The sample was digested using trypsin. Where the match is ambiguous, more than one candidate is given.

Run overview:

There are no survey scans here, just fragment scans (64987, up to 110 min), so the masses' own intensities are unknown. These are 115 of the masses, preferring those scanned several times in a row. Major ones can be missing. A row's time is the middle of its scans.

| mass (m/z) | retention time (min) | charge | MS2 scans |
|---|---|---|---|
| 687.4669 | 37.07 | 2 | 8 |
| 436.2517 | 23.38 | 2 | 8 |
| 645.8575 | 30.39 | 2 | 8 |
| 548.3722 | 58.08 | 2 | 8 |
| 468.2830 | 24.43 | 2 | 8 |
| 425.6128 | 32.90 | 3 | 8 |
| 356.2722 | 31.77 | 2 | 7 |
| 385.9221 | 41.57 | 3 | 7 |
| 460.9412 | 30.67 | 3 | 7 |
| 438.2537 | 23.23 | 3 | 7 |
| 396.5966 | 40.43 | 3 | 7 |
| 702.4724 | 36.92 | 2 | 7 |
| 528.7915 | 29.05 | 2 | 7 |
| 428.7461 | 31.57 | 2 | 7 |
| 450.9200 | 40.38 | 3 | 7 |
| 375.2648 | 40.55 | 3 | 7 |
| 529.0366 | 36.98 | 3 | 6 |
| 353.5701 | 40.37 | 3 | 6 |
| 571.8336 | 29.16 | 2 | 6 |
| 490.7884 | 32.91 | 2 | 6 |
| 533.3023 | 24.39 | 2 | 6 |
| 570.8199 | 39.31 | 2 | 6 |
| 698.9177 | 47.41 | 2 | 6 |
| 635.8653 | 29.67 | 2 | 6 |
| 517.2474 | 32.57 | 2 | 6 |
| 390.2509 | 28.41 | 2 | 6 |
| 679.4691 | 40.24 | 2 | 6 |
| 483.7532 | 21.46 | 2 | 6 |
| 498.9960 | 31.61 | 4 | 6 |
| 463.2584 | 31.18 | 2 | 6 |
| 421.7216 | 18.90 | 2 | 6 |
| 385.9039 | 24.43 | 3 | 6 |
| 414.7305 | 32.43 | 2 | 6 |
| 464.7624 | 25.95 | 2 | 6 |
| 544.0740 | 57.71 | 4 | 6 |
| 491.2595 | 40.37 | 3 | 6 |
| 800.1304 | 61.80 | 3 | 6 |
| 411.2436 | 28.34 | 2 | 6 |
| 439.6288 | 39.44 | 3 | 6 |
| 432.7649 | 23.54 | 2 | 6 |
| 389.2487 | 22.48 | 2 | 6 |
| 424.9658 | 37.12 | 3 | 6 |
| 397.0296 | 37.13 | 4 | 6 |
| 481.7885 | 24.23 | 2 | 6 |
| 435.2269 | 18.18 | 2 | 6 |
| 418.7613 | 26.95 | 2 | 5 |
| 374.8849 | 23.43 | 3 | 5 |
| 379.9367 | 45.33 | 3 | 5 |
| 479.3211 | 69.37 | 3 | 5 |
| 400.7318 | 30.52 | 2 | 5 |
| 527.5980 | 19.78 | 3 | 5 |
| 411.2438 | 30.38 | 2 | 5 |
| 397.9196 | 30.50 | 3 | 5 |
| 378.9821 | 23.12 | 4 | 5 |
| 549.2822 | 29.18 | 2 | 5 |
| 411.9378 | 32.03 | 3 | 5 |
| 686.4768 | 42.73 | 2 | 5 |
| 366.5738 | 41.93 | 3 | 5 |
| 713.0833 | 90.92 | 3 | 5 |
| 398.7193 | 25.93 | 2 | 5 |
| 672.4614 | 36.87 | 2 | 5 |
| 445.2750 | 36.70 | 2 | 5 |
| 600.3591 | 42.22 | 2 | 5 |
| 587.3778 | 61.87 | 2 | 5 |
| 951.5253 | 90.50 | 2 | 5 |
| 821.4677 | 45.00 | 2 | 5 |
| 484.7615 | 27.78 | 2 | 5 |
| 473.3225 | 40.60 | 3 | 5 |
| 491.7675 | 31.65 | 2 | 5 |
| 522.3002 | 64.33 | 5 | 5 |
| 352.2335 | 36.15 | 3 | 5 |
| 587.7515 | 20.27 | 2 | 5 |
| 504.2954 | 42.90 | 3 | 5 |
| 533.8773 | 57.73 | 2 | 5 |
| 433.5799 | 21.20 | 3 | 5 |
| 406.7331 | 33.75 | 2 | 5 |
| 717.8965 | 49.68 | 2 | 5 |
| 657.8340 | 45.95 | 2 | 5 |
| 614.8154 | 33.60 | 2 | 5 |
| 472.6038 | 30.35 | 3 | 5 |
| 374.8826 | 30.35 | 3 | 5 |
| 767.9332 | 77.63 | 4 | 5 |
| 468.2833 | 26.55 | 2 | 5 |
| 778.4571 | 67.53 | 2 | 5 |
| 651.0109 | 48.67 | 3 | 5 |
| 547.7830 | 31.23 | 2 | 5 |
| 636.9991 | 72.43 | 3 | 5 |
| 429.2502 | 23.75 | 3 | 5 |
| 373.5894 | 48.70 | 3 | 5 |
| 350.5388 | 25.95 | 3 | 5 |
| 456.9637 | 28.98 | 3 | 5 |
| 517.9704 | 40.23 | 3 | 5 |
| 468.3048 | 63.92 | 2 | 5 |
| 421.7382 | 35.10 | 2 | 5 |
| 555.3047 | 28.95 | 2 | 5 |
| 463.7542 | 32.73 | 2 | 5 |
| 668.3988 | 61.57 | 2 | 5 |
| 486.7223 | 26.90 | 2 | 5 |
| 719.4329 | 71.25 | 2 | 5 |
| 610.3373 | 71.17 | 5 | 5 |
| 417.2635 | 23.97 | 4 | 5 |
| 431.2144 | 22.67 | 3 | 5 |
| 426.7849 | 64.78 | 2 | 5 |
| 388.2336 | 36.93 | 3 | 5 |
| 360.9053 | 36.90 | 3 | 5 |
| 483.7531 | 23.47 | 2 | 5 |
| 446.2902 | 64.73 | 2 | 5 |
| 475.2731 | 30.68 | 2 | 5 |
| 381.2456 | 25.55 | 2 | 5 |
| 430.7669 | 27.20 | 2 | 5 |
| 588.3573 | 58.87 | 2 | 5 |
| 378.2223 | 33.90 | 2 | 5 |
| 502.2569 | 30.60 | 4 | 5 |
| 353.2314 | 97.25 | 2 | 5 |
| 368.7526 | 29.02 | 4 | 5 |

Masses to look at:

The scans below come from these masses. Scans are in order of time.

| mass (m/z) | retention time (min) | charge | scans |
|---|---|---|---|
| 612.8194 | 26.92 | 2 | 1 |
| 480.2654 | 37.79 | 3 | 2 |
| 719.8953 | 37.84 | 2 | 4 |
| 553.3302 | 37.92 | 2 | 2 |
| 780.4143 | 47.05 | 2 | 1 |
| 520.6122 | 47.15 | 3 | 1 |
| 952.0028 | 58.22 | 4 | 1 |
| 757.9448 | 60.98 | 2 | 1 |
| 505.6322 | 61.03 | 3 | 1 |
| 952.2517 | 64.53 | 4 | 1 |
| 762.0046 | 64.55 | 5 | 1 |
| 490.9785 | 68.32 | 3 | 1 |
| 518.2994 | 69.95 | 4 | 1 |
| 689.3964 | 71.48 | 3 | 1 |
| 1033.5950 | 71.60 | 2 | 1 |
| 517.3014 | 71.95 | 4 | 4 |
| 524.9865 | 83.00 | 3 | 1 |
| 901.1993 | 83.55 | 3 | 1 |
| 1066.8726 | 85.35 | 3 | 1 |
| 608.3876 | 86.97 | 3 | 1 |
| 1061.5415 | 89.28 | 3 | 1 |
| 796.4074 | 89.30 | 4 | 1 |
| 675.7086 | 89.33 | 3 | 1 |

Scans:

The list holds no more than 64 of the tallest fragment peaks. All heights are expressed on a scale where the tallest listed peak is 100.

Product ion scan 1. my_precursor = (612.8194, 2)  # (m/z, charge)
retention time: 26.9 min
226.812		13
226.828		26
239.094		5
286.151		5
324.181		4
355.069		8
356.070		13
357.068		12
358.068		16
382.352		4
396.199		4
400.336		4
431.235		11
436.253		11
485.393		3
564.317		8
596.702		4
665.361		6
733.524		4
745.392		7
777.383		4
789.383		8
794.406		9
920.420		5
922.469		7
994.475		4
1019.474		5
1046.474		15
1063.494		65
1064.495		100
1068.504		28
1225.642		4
First choice: [TMTpro]-MQTEQQR [very high]
Interpreted peaks:
286.151 → y2-NH3
431.235 → y3
436.253 → b1
564.317 → b2
665.361 → b3
777.383 → b4-NH3
789.383 → y6
794.406 → b4
922.469 → b5

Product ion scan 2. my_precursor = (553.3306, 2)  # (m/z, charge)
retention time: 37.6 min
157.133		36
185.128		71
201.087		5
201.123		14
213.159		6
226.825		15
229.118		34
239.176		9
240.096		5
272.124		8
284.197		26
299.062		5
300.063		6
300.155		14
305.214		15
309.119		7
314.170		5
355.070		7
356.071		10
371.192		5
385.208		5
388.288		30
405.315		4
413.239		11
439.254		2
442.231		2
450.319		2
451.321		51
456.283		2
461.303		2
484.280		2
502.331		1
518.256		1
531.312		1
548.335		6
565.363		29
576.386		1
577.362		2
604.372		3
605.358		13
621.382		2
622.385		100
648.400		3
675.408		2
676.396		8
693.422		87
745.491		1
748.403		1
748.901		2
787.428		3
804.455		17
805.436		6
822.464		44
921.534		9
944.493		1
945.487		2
First choice: ALVEAGNK[TMTpro] [very high]
Interpreted peaks:
157.133 → a2
185.128 → b2
201.087 → internal EA
201.123 → internal VE-CO
213.159 → internal LV
229.118 → internal VE
284.197 → b3
300.155 → internal VEA
305.214 → tag ion
413.239 → b4
451.321 → y1
456.283 → a5
484.280 → b5
548.335 → y2-NH3
565.363 → y2
604.372 → y3-H2O
605.358 → y3-NH3
622.385 → y3
675.408 → y4-H2O
676.396 → y4-NH3
693.422 → y4
804.455 → y5-H2O
805.436 → y5-NH3
822.464 → y5
921.534 → y6

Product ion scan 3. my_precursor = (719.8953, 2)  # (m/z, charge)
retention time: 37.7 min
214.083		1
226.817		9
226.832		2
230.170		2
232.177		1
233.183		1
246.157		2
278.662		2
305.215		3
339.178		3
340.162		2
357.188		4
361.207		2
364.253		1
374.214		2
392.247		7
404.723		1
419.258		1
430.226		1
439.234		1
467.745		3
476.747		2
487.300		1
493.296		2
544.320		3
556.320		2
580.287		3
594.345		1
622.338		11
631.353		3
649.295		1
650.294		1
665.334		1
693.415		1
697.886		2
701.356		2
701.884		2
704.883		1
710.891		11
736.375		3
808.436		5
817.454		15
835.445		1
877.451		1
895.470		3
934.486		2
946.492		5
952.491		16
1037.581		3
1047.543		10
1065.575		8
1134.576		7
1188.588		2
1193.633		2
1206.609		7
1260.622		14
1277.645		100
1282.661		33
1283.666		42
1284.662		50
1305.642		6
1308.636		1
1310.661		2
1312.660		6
First choice: [TMTpro]-STEVSSGIQAR [very high]
Interpreted peaks:
246.157 → y2
305.215 → tag ion
357.188 → y3-NH3
364.253 → a1
374.214 → y3
392.247 → b1
487.300 → y4
493.296 → b2
544.320 → y5
594.345 → a3
622.338 → b3
631.353 → y6
701.356 → y7-NH3
710.891 → precursor-H2O(2+)
808.436 → b5
817.454 → y8
877.451 → b6-H2O
895.470 → b6
934.486 → b7-H2O
946.492 → y9
952.491 → b7
1037.581 → a8
1047.543 → y10
1065.575 → b8
1193.633 → b9

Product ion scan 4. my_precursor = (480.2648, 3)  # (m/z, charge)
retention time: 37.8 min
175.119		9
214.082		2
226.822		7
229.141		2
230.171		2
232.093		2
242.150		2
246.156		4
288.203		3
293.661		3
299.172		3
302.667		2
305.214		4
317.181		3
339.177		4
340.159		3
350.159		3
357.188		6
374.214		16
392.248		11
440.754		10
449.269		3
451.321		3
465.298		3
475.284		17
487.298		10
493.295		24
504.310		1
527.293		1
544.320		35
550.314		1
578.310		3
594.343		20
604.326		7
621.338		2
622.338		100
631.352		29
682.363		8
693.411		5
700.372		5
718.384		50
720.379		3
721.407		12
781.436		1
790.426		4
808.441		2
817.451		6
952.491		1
The same neutral mass as scan 3, at another charge and at about the same time. The peaks in common include that scan's b5, b7, y2, y3, y4, y5, y6 and y8.
First choice: [TMTpro]-STEVSSGIQAR [very high]
Interpreted peaks:
175.119 → y1
214.082 → internal SSG-H2O
232.093 → internal SSG
242.150 → internal IQ
246.156 → y2
299.172 → internal GIQ
305.214 → tag ion
357.188 → y3-NH3
374.214 → y3
392.248 → b1
465.298 → a2
475.284 → b2-H2O
487.298 → y4
493.295 → b2
527.293 → y5-NH3
544.320 → y5
594.343 → a3
604.326 → b3-H2O
622.338 → b3
631.352 → y6
693.411 → a4
700.372 → y7-H2O
718.384 → y7
721.407 → b4
790.426 → b5-H2O
808.441 → b5
817.451 → y8
952.491 → b7

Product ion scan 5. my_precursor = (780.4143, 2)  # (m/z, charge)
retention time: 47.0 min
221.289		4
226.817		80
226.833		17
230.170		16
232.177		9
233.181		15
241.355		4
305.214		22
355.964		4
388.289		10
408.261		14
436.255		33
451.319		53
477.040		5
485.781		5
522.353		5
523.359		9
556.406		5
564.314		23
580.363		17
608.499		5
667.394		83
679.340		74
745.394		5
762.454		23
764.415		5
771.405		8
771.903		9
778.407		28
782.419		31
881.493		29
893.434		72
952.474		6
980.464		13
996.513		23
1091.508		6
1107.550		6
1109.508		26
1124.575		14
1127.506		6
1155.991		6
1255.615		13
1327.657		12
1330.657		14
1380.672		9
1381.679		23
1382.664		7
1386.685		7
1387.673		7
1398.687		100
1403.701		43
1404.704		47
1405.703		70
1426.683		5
First choice: [TMTpro]-MQDVDSEK[TMTpro] [very high]
Interpreted peaks:
305.214 → tag ion
408.261 → a1
436.255 → b1
451.319 → y1
564.314 → b2
580.363 → y2
667.394 → y3
679.340 → b3
764.415 → y4-H2O
771.405 → precursor-H2O(2+)
771.903 → precursor-NH3(2+)
778.407 → b4
782.419 → y4
881.493 → y5
893.434 → b5
952.474 → a6
980.464 → b6
996.513 → y6
1091.508 → b7-H2O
1107.550 → y7-NH3
1109.508 → b7
1124.575 → y7

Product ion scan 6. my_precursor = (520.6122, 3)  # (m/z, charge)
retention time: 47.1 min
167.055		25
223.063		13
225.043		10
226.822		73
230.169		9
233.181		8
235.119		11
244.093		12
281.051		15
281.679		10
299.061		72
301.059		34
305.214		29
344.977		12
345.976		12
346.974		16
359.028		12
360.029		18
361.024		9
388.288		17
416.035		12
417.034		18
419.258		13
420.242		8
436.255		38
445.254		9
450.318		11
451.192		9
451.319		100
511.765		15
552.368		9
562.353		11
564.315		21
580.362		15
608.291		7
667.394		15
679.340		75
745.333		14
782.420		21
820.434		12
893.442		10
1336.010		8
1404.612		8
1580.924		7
Same neutral mass as scan 5, at another charge and at about the same time. Shared peaks include scan 5's b1, b2, b3, b5, y1, y2, y3 and y4.
First choice: [TMTpro]-MQDVDSEK[TMTpro] [very high]
Interpreted peaks:
281.679 → y2-H2O(2+)
305.214 → tag ion
436.255 → b1
451.319 → y1
562.353 → y2-H2O
564.315 → b2
580.362 → y2
667.394 → y3
679.340 → b3
782.420 → y4
893.442 → b5

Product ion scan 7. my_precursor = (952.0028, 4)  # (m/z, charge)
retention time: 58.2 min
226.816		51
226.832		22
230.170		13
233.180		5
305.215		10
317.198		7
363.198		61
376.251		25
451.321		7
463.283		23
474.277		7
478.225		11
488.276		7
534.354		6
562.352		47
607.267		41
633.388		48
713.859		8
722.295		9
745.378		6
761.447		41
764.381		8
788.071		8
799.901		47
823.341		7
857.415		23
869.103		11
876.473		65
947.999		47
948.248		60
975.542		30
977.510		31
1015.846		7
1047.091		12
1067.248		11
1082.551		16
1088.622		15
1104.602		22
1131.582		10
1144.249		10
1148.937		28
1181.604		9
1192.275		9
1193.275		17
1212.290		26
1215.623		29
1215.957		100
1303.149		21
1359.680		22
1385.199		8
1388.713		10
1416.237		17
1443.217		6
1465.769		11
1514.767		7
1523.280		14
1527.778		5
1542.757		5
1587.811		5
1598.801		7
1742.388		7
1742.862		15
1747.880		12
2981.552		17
First choice: [TMTpro]-ASVAQNVILNETK[TMTpro]DDATGNK[TMTpro]TDEDSTR [very high]
Interpreted peaks:
305.215 → tag ion
363.198 → y3
376.251 → b1
463.283 → b2
478.225 → y4
534.354 → a3
562.352 → b3
607.267 → y5
633.388 → b4
713.859 → y10(2+)
722.295 → y6
761.447 → b5
764.381 → y11(2+)
788.071 → y16(3+)
799.901 → y12(2+)
823.341 → y7
857.415 → y13(2+)
869.103 → y18(3+)
977.510 → y21(3+)
1181.604 → y16(2+)
1303.149 → y18(2+)
1359.680 → y19(2+)
1416.237 → y20(2+)
1465.769 → y21(2+)
1598.801 → y12

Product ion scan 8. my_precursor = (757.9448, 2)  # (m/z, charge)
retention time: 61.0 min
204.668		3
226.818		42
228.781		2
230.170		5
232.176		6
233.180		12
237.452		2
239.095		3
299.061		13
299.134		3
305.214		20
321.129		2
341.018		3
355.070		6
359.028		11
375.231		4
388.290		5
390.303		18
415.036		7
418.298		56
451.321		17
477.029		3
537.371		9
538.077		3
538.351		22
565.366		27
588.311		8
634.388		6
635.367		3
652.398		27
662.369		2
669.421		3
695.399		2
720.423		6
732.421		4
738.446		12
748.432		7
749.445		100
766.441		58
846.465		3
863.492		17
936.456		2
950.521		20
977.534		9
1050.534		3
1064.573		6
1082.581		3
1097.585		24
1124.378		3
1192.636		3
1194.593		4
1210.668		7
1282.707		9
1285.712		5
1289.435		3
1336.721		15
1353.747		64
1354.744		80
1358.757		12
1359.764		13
First choice: [TMTpro]-LFSNPNSK[TMTpro] [very high]
Interpreted peaks:
299.134 → internal SNP
305.214 → tag ion
375.231 → y4(2+)
390.303 → a1
418.298 → b1
451.321 → y1
537.371 → a2
538.351 → y2
565.366 → b2
634.388 → b3-H2O
635.367 → y3-NH3
652.398 → b3
732.421 → y4-NH3
738.446 → a4
748.432 → b4-H2O
749.445 → y4
766.441 → b4
846.465 → b5-NH3
863.492 → b5
950.521 → y6
977.534 → b6
1064.573 → b7
1097.585 → y7

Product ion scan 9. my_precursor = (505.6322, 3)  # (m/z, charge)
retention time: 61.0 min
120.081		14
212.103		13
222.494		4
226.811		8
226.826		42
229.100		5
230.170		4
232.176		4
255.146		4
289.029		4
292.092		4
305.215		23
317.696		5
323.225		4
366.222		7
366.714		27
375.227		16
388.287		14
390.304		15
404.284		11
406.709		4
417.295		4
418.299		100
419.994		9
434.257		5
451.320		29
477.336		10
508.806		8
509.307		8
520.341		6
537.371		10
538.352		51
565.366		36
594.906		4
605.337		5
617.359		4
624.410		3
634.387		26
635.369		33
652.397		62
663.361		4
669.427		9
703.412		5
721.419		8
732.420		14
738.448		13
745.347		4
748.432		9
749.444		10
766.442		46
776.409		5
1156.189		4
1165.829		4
The same neutral mass as scan 8, at another charge and at about the same time. The peaks in common include scan 8's b1, b2, b3, b4, y1, y2, y4 and y4(2+).
First choice: [TMTpro]-LFSNPNSK[TMTpro] [very high]
Interpreted peaks:
120.081 → imm. F
212.103 → internal NP
305.215 → tag ion
317.696 → y3-H2O(2+)
366.222 → y4-H2O(2+)
366.714 → y4-NH3(2+)
375.227 → y4(2+)
390.304 → a1
418.299 → b1
451.320 → y1
520.341 → y2-H2O
537.371 → a2
538.352 → y2
565.366 → b2
624.410 → a3
634.387 → b3-H2O
635.369 → y3-NH3
652.397 → b3
732.420 → y4-NH3
738.448 → a4
748.432 → b4-H2O
749.444 → y4
766.442 → b4

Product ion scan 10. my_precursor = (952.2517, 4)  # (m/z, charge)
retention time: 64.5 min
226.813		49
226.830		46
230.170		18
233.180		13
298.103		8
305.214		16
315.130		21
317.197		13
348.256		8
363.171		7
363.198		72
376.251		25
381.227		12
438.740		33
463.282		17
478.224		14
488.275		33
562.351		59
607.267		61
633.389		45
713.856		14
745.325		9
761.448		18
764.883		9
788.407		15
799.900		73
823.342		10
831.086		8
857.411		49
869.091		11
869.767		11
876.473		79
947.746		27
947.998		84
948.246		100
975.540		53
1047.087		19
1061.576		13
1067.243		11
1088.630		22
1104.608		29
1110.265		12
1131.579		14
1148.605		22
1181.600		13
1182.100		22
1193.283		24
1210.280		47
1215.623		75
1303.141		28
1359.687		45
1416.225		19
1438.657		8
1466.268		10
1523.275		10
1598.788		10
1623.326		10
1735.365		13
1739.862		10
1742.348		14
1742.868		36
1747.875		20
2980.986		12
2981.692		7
Compared with scan 7, this peptide measures about 1.00 Da heavier. The peaks in common include that scan's y12, y12(2+), y13(2+), y16(2+), y18(2+), y18(3+), y19(2+) and y20(2+).
First choice: [TMTpro]-ASVAQN[Deamidated]VILNETK[TMTpro]DDATGNK[TMTpro]TDEDSTR [very high]
Interpreted peaks:
305.214 → tag ion
315.130 → internal AQN[Deamidated]
348.256 → a1
363.198 → y3
376.251 → b1
463.282 → b2
478.224 → y4
562.351 → b3
607.267 → y5
633.389 → b4
713.856 → y10(2+)
761.448 → b5
799.900 → y12(2+)
823.342 → y7
831.086 → y17(3+)
857.411 → y13(2+)
869.091 → y18(3+)
876.473 → b6
947.746 → precursor-H2O(4+)
947.998 → precursor-NH3(4+)
948.246 → precursor-NH3(4+) iso1
975.540 → b7
1047.087 → b14(2+)
1067.243 → b22(3+)
1088.630 → b8
1104.608 → b15(2+)
1110.265 → b23(3+)
1148.605 → b24(3+)
1181.600 → y16(2+)
1182.100 → y16(2+) iso1
1303.141 → y18(2+)
1359.687 → y19(2+)
1416.225 → y20(2+)
1523.275 → y22(2+)
1598.788 → y12

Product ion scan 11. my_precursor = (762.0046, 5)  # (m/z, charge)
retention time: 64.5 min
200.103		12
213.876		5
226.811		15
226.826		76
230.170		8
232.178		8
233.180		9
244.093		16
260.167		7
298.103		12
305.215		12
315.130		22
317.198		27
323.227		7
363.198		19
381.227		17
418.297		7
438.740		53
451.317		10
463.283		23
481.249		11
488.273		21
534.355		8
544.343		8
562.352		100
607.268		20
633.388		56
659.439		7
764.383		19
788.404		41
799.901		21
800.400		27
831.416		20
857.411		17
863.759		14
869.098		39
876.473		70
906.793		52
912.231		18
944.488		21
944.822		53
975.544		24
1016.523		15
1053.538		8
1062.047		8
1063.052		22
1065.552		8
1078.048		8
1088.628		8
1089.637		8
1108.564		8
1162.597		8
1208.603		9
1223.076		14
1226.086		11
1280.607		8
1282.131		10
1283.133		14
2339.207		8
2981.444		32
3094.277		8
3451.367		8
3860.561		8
Same neutral mass as scan 10, in a different charge state and at about the same time. Recurring here: that scan's b6, b7, b8, y3, y5, y12(2+), y13(2+) and y18(3+).
First choice: [TMTpro]-ASVAQN[Deamidated]VILNETK[TMTpro]DDATGNK[TMTpro]TDEDSTR [high]
Interpreted peaks:
200.103 → internal AQ
244.093 → internal QN[Deamidated]
305.215 → tag ion
315.130 → internal AQN[Deamidated]
363.198 → y3
463.283 → b2
534.355 → a3
544.343 → b3-H2O
562.352 → b3
607.268 → y5
633.388 → b4
764.383 → y11(2+)
799.901 → y12(2+)
800.400 → y12(2+) iso1
857.411 → y13(2+)
869.098 → y18(3+)
876.473 → b6
906.793 → y19(3+)
944.488 → y20(3+)
944.822 → y20(3+) iso1
975.544 → b7
1088.628 → b8
1089.637 → b8 iso1

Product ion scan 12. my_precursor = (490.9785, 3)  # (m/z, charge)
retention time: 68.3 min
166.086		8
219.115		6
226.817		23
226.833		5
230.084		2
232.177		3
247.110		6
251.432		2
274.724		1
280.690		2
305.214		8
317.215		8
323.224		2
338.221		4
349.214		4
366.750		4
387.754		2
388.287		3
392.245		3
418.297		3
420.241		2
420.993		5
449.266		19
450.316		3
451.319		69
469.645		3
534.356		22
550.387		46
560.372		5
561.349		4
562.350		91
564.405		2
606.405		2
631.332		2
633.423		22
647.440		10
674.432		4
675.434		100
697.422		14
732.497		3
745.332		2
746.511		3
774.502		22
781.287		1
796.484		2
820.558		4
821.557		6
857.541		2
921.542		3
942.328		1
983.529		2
First choice: [TMTpro]-SGLLVM[Oxidation]VK[TMTpro] [very high]
Interpreted peaks:
219.115 → internal VM[Oxidation]-CO
247.110 → internal VM[Oxidation]
305.214 → tag ion
317.215 → y3-CH4SO(2+)
349.214 → y3(2+)
392.245 → b1
449.266 → b2
451.319 → y1
469.645 → precursor-CH4SO(3+)
534.356 → a3
550.387 → y2
562.350 → b3
633.423 → y3-CH4SO
647.440 → a4
675.434 → b4
697.422 → y3
732.497 → y4-CH4SO
746.511 → a5
774.502 → b5
796.484 → y4
857.541 → b6-CH4SO
921.542 → b6

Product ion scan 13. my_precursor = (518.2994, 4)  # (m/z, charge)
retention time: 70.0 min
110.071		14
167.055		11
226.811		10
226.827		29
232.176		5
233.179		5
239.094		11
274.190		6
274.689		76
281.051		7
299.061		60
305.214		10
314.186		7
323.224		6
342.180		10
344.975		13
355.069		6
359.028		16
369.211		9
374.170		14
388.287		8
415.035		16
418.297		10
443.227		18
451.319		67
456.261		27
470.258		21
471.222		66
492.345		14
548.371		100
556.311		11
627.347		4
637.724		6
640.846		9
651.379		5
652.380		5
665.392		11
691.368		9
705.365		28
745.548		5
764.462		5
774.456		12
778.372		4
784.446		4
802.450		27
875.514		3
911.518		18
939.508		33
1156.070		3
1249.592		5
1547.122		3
First choice: [TMTpro]-LGW[Trp->Kynurenin]HHPPFEIPK[TMTpro] [high]
Interpreted peaks:
110.071 → imm. H
274.689 → y2(2+)
305.214 → tag ion
342.180 → internal PPF
374.170 → internal PFE
418.297 → b1
451.319 → y1
470.258 → b5(2+)
471.222 → internal PPFE
548.371 → y2
640.846 → b8(2+)
665.392 → b3
705.365 → b9(2+)
774.456 → a4
784.446 → b4-H2O
802.450 → b4
911.518 → a5
939.508 → b5

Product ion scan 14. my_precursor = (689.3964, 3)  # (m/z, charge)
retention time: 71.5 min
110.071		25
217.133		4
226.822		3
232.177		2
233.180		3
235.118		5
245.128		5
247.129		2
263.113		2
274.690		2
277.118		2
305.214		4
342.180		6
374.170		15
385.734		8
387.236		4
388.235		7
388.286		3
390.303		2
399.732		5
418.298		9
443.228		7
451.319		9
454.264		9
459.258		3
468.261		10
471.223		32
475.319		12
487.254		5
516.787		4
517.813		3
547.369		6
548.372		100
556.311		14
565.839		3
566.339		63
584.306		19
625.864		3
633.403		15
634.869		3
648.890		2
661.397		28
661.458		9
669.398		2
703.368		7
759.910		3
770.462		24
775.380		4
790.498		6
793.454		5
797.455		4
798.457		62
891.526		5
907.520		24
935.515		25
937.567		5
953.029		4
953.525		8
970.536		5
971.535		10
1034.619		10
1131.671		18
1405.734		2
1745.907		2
Compared with scan 13, the neutral mass is about 4.00 Da lighter. The peaks in common include that scan's b1, y1, y2 and y2(2+). Shifted by that mass, divided by the ion's charge: scan 13's b3 to 661.397, b4 to 798.457, b5 to 935.515, b5(2+) to 468.261, b9(2+) to 703.368.
First choice: [TMTpro]-LGWHHPPFEIPK[TMTpro] [very high]
Interpreted peaks:
110.071 → imm. H
217.133 → internal PF-CO
235.118 → internal HP
245.128 → internal PF
274.690 → y2(2+)
277.118 → internal FE
305.214 → tag ion
342.180 → internal PPF
374.170 → internal PFE
387.236 → y4-NH3(2+)
390.303 → a1
399.732 → b4(2+)
418.298 → b1
451.319 → y1
459.258 → b5-H2O(2+)
468.261 → b5(2+)
471.223 → internal PPFE
475.319 → b2
487.254 → internal PFEI
516.787 → b6(2+)
517.813 → y6(2+)
548.372 → y2
556.311 → b7-H2O(2+)
566.339 → y7(2+)
584.306 → internal PPFEI
625.864 → y8-H2O(2+)
633.403 → a3
634.869 → y8(2+)
661.397 → b3
661.458 → y3
703.368 → b9(2+)
759.910 → b10(2+)
770.462 → a4
790.498 → y4
798.457 → b4
907.520 → a5
935.515 → b5
937.567 → y5
1034.619 → y6
1131.671 → y7
1405.734 → b9

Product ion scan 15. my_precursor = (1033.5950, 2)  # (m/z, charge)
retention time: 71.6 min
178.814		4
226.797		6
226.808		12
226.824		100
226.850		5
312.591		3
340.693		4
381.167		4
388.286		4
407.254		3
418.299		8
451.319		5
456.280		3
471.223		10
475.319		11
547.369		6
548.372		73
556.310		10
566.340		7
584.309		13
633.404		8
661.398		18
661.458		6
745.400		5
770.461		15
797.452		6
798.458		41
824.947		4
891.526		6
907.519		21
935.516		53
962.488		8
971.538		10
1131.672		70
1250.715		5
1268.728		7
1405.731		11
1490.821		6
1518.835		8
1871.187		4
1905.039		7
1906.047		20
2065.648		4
The same neutral mass as scan 14, at another charge and at about the same time. The peaks in common include scan 14's b4, b5, b9, y1, y2, y3, y7 and y7(2+).
First choice: [TMTpro]-LGWHHPPFEIPK[TMTpro] [very high]
Interpreted peaks:
381.167 → internal GWH
418.299 → b1
451.319 → y1
471.223 → internal PPFE
475.319 → b2
548.372 → y2
556.310 → b7-H2O(2+)
566.340 → y7(2+)
584.309 → internal PPFEI
633.404 → a3
661.398 → b3
661.458 → y3
770.461 → a4
798.458 → b4
824.947 → y11(2+)
907.519 → a5
935.516 → b5
1131.672 → y7
1250.715 → y8-H2O
1268.728 → y8
1405.731 → b9

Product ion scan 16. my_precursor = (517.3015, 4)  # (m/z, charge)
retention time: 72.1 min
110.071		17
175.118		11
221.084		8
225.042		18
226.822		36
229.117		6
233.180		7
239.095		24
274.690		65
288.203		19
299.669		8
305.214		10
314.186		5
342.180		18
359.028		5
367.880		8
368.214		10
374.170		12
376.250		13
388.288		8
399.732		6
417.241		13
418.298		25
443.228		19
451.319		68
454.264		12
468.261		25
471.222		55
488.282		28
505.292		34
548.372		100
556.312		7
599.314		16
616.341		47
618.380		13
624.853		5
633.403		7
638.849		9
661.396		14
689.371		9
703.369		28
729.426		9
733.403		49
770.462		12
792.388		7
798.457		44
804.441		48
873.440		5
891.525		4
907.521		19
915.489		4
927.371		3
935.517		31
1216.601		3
Same neutral mass as scan 15, in a different charge state. The peaks in common include that scan's b1, b3, b4, b5, y1 and y2.
First choice: [TMTpro]-LGWHHPPFEIPK[TMTpro] [very high]
Interpreted peaks:
110.071 → imm. H
274.690 → y2(2+)
305.214 → tag ion
342.180 → internal PPF
374.170 → internal PFE
399.732 → b4(2+)
418.298 → b1
451.319 → y1
468.261 → b5(2+)
471.222 → internal PPFE
548.372 → y2
556.312 → b7-H2O(2+)
633.403 → a3
638.849 → b8(2+)
661.396 → b3
703.369 → b9(2+)
770.462 → a4
798.457 → b4
907.521 → a5
935.517 → b5

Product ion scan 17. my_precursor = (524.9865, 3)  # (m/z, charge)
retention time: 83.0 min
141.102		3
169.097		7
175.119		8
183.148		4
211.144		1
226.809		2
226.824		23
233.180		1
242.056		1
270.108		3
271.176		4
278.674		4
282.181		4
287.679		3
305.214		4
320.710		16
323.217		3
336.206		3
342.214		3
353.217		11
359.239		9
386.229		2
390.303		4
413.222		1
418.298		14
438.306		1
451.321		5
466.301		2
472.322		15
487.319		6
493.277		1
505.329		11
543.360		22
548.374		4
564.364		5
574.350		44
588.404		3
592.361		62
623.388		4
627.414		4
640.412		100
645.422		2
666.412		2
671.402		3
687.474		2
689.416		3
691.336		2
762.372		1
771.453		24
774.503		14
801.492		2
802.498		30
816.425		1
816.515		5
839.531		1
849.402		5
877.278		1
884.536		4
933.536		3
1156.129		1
First choice: [TMTpro]-LSSPIMPAIAIR [very high]
Interpreted peaks:
141.102 → internal PA-CO
169.097 → internal PA
175.119 → y1
183.148 → internal PI-CO
211.144 → internal PI
271.176 → y2-NH3
282.181 → internal PAI
305.214 → tag ion
320.710 → y6(2+)
342.214 → y3-NH3
353.217 → internal PAIA
359.239 → y3
386.229 → y7(2+)
390.303 → a1
413.222 → internal IMPA
418.298 → b1
466.301 → internal PAIAI
472.322 → y4
487.319 → b2-H2O
505.329 → b2
543.360 → y5
564.364 → a3
574.350 → b3-H2O
592.361 → b3
623.388 → y6-NH3
640.412 → y6
671.402 → b4-H2O
689.416 → b4
771.453 → y7
774.503 → a5
802.498 → b5
884.536 → y8
933.536 → b6
Probable second peptide in the scan: [TMTpro]-LLGVEIPPK[TMTpro] [z=3] - y1 451.321, y2 548.374, b3 588.404, y3 645.422, b4 687.474, b5 816.515

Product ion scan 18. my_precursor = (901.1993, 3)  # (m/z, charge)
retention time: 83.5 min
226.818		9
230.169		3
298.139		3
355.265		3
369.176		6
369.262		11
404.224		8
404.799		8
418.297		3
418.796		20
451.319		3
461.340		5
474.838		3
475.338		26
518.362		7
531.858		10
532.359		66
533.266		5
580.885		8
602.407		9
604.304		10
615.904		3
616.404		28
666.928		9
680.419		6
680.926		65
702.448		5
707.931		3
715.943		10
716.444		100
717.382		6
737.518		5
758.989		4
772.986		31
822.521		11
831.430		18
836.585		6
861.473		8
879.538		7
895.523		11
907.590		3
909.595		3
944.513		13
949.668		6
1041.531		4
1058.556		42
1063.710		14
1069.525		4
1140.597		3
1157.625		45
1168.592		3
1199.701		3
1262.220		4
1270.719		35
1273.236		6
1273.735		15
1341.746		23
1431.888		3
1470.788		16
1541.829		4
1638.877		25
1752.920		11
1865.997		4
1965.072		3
First choice: [TMTpro]-K[TMTpro]VINPAEAIVNLNLAEQTR [very high]
Interpreted peaks:
298.139 → internal PAE
369.176 → internal PAEA
369.262 → b1(2+)
404.224 → y3
418.796 → b2(2+)
475.338 → b3(2+)
532.359 → b4(2+)
533.266 → y4
580.885 → b5(2+)
604.304 → y5
616.404 → b6(2+)
680.926 → b7(2+)
707.931 → b8-NH3(2+)
716.444 → b8(2+)
717.382 → y6
737.518 → b1
772.986 → b9(2+)
822.521 → b10(2+)
831.430 → y7
836.585 → b2
879.538 → b11(2+)
895.523 → precursor-NH3(3+)
944.513 → y8
949.668 → b3
1041.531 → y9-NH3
1058.556 → y9
1063.710 → b4
1140.597 → y10-NH3
1157.625 → y10
1270.719 → y11
1341.746 → y12
1431.888 → b8
1470.788 → y13
1541.829 → y14
1638.877 → y15
1752.920 → y16
1865.997 → y17
1965.072 → y18

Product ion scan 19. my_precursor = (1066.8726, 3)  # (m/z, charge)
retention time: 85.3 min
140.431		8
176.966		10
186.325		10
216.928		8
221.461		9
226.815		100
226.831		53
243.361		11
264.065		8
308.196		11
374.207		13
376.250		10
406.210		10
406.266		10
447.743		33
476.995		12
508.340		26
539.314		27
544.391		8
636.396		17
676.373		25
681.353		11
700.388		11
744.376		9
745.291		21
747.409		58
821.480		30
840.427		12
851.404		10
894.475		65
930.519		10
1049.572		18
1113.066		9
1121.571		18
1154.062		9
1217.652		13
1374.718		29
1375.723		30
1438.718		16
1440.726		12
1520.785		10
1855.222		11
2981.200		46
First choice: [TMTpro]-AYHAFPPLTNSAGEPTGAMYGVLNM[Oxidation]LR [very low]; alternatively [TMTpro]-AYHAFPPLTNSAGEPTGAM[Oxidation]YGVLNMLR [very low]
The fragments leave the site open.
Interpreted peaks, taking the likeliest candidate:
308.196 → internal PPL
374.207 → b4(2+)
376.250 → b1
447.743 → b5(2+)
539.314 → b2
676.373 → b3
747.409 → b4
894.475 → b5
1374.718 → y13-CH4SO
1375.723 → y13-CH4SO iso1
1438.718 → y13

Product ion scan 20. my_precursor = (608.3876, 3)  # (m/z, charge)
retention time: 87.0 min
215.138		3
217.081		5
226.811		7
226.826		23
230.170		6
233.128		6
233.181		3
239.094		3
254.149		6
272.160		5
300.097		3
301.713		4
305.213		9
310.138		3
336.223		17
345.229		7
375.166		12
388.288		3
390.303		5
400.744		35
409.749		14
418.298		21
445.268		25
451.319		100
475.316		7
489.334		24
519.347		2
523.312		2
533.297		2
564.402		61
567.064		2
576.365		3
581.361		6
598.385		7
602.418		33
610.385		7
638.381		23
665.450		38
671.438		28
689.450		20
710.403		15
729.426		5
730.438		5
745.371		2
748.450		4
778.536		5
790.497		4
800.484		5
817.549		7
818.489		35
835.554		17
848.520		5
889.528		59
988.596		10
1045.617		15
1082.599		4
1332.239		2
First choice: [TMTpro]-LALSEAVGLTLK[TMTpro] [very high]
Interpreted peaks:
215.138 → internal LT
217.081 → internal SE
254.149 → internal ALS-H2O
272.160 → internal ALS
305.213 → tag ion
390.303 → a1
418.298 → b1
451.319 → y1
489.334 → b2
564.402 → y2
602.418 → b3
665.450 → y3
671.438 → b4-H2O
689.450 → b4
778.536 → y4
790.497 → a5
800.484 → b5-H2O
817.549 → y5-H2O
818.489 → b5
835.554 → y5
889.528 → b6
988.596 → b7
1045.617 → b8

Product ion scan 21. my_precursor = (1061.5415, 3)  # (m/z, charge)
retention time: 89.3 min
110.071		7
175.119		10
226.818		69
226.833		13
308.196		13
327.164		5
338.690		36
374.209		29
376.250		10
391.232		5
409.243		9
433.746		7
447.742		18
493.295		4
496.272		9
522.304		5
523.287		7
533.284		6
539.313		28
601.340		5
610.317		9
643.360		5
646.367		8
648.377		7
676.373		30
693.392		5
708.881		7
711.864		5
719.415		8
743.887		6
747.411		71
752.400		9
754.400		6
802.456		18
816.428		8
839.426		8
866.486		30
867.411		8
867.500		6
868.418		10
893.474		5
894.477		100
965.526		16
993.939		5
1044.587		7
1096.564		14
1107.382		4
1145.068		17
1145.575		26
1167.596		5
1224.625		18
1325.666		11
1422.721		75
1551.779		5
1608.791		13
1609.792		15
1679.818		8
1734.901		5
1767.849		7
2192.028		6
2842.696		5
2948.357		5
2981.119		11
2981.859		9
First choice: [TMTpro]-AYHAFPPLTNSAGEPTGAMYGVLNMLR [very high]
Interpreted peaks:
110.071 → imm. H
175.119 → y1
308.196 → internal PPL
327.164 → internal PTGA
338.690 → b3(2+)
374.209 → b4(2+)
376.250 → b1
409.243 → internal PPLT
447.742 → b5(2+)
496.272 → b6(2+)
523.287 → internal PPLTN
533.284 → y4
539.313 → b2
601.340 → b8(2+)
610.317 → internal PPLTNS
646.367 → y5
648.377 → a3
676.373 → b3
708.881 → b10(2+)
711.864 → y13(2+)
719.415 → a4
743.887 → b11-NH3(2+)
747.411 → b4
752.400 → b11(2+)
802.456 → y7
816.428 → b13(2+)
866.486 → a5
894.477 → b5
965.526 → y8
1096.564 → y9
1145.068 → y22(2+)
1145.575 → y22(2+) iso1
1167.596 → y10
1224.625 → y11
1325.666 → y12
1422.721 → y13
1608.791 → y15
1609.792 → y15 iso1
1679.818 → y16

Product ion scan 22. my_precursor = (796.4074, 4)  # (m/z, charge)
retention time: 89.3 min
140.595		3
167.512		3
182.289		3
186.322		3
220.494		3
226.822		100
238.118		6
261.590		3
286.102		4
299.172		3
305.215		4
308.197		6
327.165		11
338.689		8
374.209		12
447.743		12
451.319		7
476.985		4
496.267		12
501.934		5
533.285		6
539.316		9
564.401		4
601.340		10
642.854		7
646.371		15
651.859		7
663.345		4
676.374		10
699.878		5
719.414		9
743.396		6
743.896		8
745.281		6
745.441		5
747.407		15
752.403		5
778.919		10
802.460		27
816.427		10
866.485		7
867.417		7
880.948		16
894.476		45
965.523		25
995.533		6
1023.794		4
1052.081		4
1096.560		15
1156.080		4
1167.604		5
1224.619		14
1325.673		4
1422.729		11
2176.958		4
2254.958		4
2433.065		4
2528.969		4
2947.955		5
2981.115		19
Same neutral mass as scan 21, in a different charge state and at about the same time. Recurring here: that scan's y5, y7, y8, y9, y10, y11, y12 and y13.
First choice: [TMTpro]-AYHAFPPLTNSAGEPTGAMYGVLNMLR [very high]
Interpreted peaks:
305.215 → tag ion
308.197 → internal PPL
327.165 → internal PTGA
338.689 → b3(2+)
374.209 → b4(2+)
447.743 → b5(2+)
496.267 → b6(2+)
533.285 → y4
539.316 → b2
601.340 → b8(2+)
642.854 → b9-H2O(2+)
646.371 → y5
651.859 → b9(2+)
663.345 → y12(2+)
676.374 → b3
699.878 → b10-H2O(2+)
719.414 → a4
743.396 → b11-H2O(2+)
743.896 → b11-NH3(2+)
745.441 → y6
747.407 → b4
752.403 → b11(2+)
778.919 → b12-H2O(2+)
802.460 → y7
816.427 → b13(2+)
866.485 → a5
880.948 → b14(2+)
894.476 → b5
965.523 → y8
1096.560 → y9
1167.604 → y10
1224.619 → y11
1325.673 → y12
1422.729 → y13

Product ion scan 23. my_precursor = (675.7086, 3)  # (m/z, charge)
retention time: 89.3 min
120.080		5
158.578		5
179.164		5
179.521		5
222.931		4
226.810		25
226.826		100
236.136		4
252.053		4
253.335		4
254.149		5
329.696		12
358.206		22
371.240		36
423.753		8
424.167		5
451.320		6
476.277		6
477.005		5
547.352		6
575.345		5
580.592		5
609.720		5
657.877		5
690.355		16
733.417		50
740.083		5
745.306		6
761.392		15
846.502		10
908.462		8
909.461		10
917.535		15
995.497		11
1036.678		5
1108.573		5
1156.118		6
First choice: [TMTpro]-NGVTGIALSFAGFDPVR [very high]
Interpreted peaks:
120.080 → imm. F
371.240 → y3
476.277 → b2
547.352 → a3
575.345 → b3
690.355 → y6
733.417 → b5
761.392 → y7
846.502 → b6
908.462 → y8
917.535 → b7
995.497 → y9
1108.573 → y10

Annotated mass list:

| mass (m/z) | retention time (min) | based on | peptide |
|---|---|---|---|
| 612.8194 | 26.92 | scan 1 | [TMTpro]-MQTEQQR |
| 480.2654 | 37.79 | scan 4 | [TMTpro]-STEVSSGIQAR |
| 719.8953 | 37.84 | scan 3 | [TMTpro]-STEVSSGIQAR |
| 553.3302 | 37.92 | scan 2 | ALVEAGNK[TMTpro] |
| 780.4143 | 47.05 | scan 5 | [TMTpro]-MQDVDSEK[TMTpro] |
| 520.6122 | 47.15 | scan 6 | [TMTpro]-MQDVDSEK[TMTpro] |
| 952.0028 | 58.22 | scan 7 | [TMTpro]-ASVAQNVILNETK[TMTpro]DDATGNK[TMTpro]TDEDSTR |
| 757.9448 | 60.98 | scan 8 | [TMTpro]-LFSNPNSK[TMTpro] |
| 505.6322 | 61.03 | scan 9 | [TMTpro]-LFSNPNSK[TMTpro] |
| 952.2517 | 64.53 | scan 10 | [TMTpro]-ASVAQN[Deamidated]VILNETK[TMTpro]DDATGNK[TMTpro]TDEDSTR |
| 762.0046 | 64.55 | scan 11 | [TMTpro]-ASVAQN[Deamidated]VILNETK[TMTpro]DDATGNK[TMTpro]TDEDSTR |
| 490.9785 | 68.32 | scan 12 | [TMTpro]-SGLLVM[Oxidation]VK[TMTpro] |
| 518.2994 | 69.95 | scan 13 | [TMTpro]-LGW[Trp->Kynurenin]HHPPFEIPK[TMTpro] |
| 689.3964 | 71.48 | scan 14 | [TMTpro]-LGWHHPPFEIPK[TMTpro] |
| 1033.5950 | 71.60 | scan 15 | [TMTpro]-LGWHHPPFEIPK[TMTpro] |
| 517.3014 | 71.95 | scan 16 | [TMTpro]-LGWHHPPFEIPK[TMTpro] |
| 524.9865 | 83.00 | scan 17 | [TMTpro]-LSSPIMPAIAIR |
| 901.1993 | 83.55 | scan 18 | [TMTpro]-K[TMTpro]VINPAEAIVNLNLAEQTR |
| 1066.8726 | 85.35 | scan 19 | [TMTpro]-AYHAFPPLTNSAGEPTGAMYGVLNM[Oxidation]LR (only a guess) |
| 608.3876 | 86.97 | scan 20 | [TMTpro]-LALSEAVGLTLK[TMTpro] |
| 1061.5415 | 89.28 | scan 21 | [TMTpro]-AYHAFPPLTNSAGEPTGAMYGVLNMLR |
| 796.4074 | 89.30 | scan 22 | [TMTpro]-AYHAFPPLTNSAGEPTGAMYGVLNMLR |
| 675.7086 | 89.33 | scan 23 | [TMTpro]-NGVTGIALSFAGFDPVR |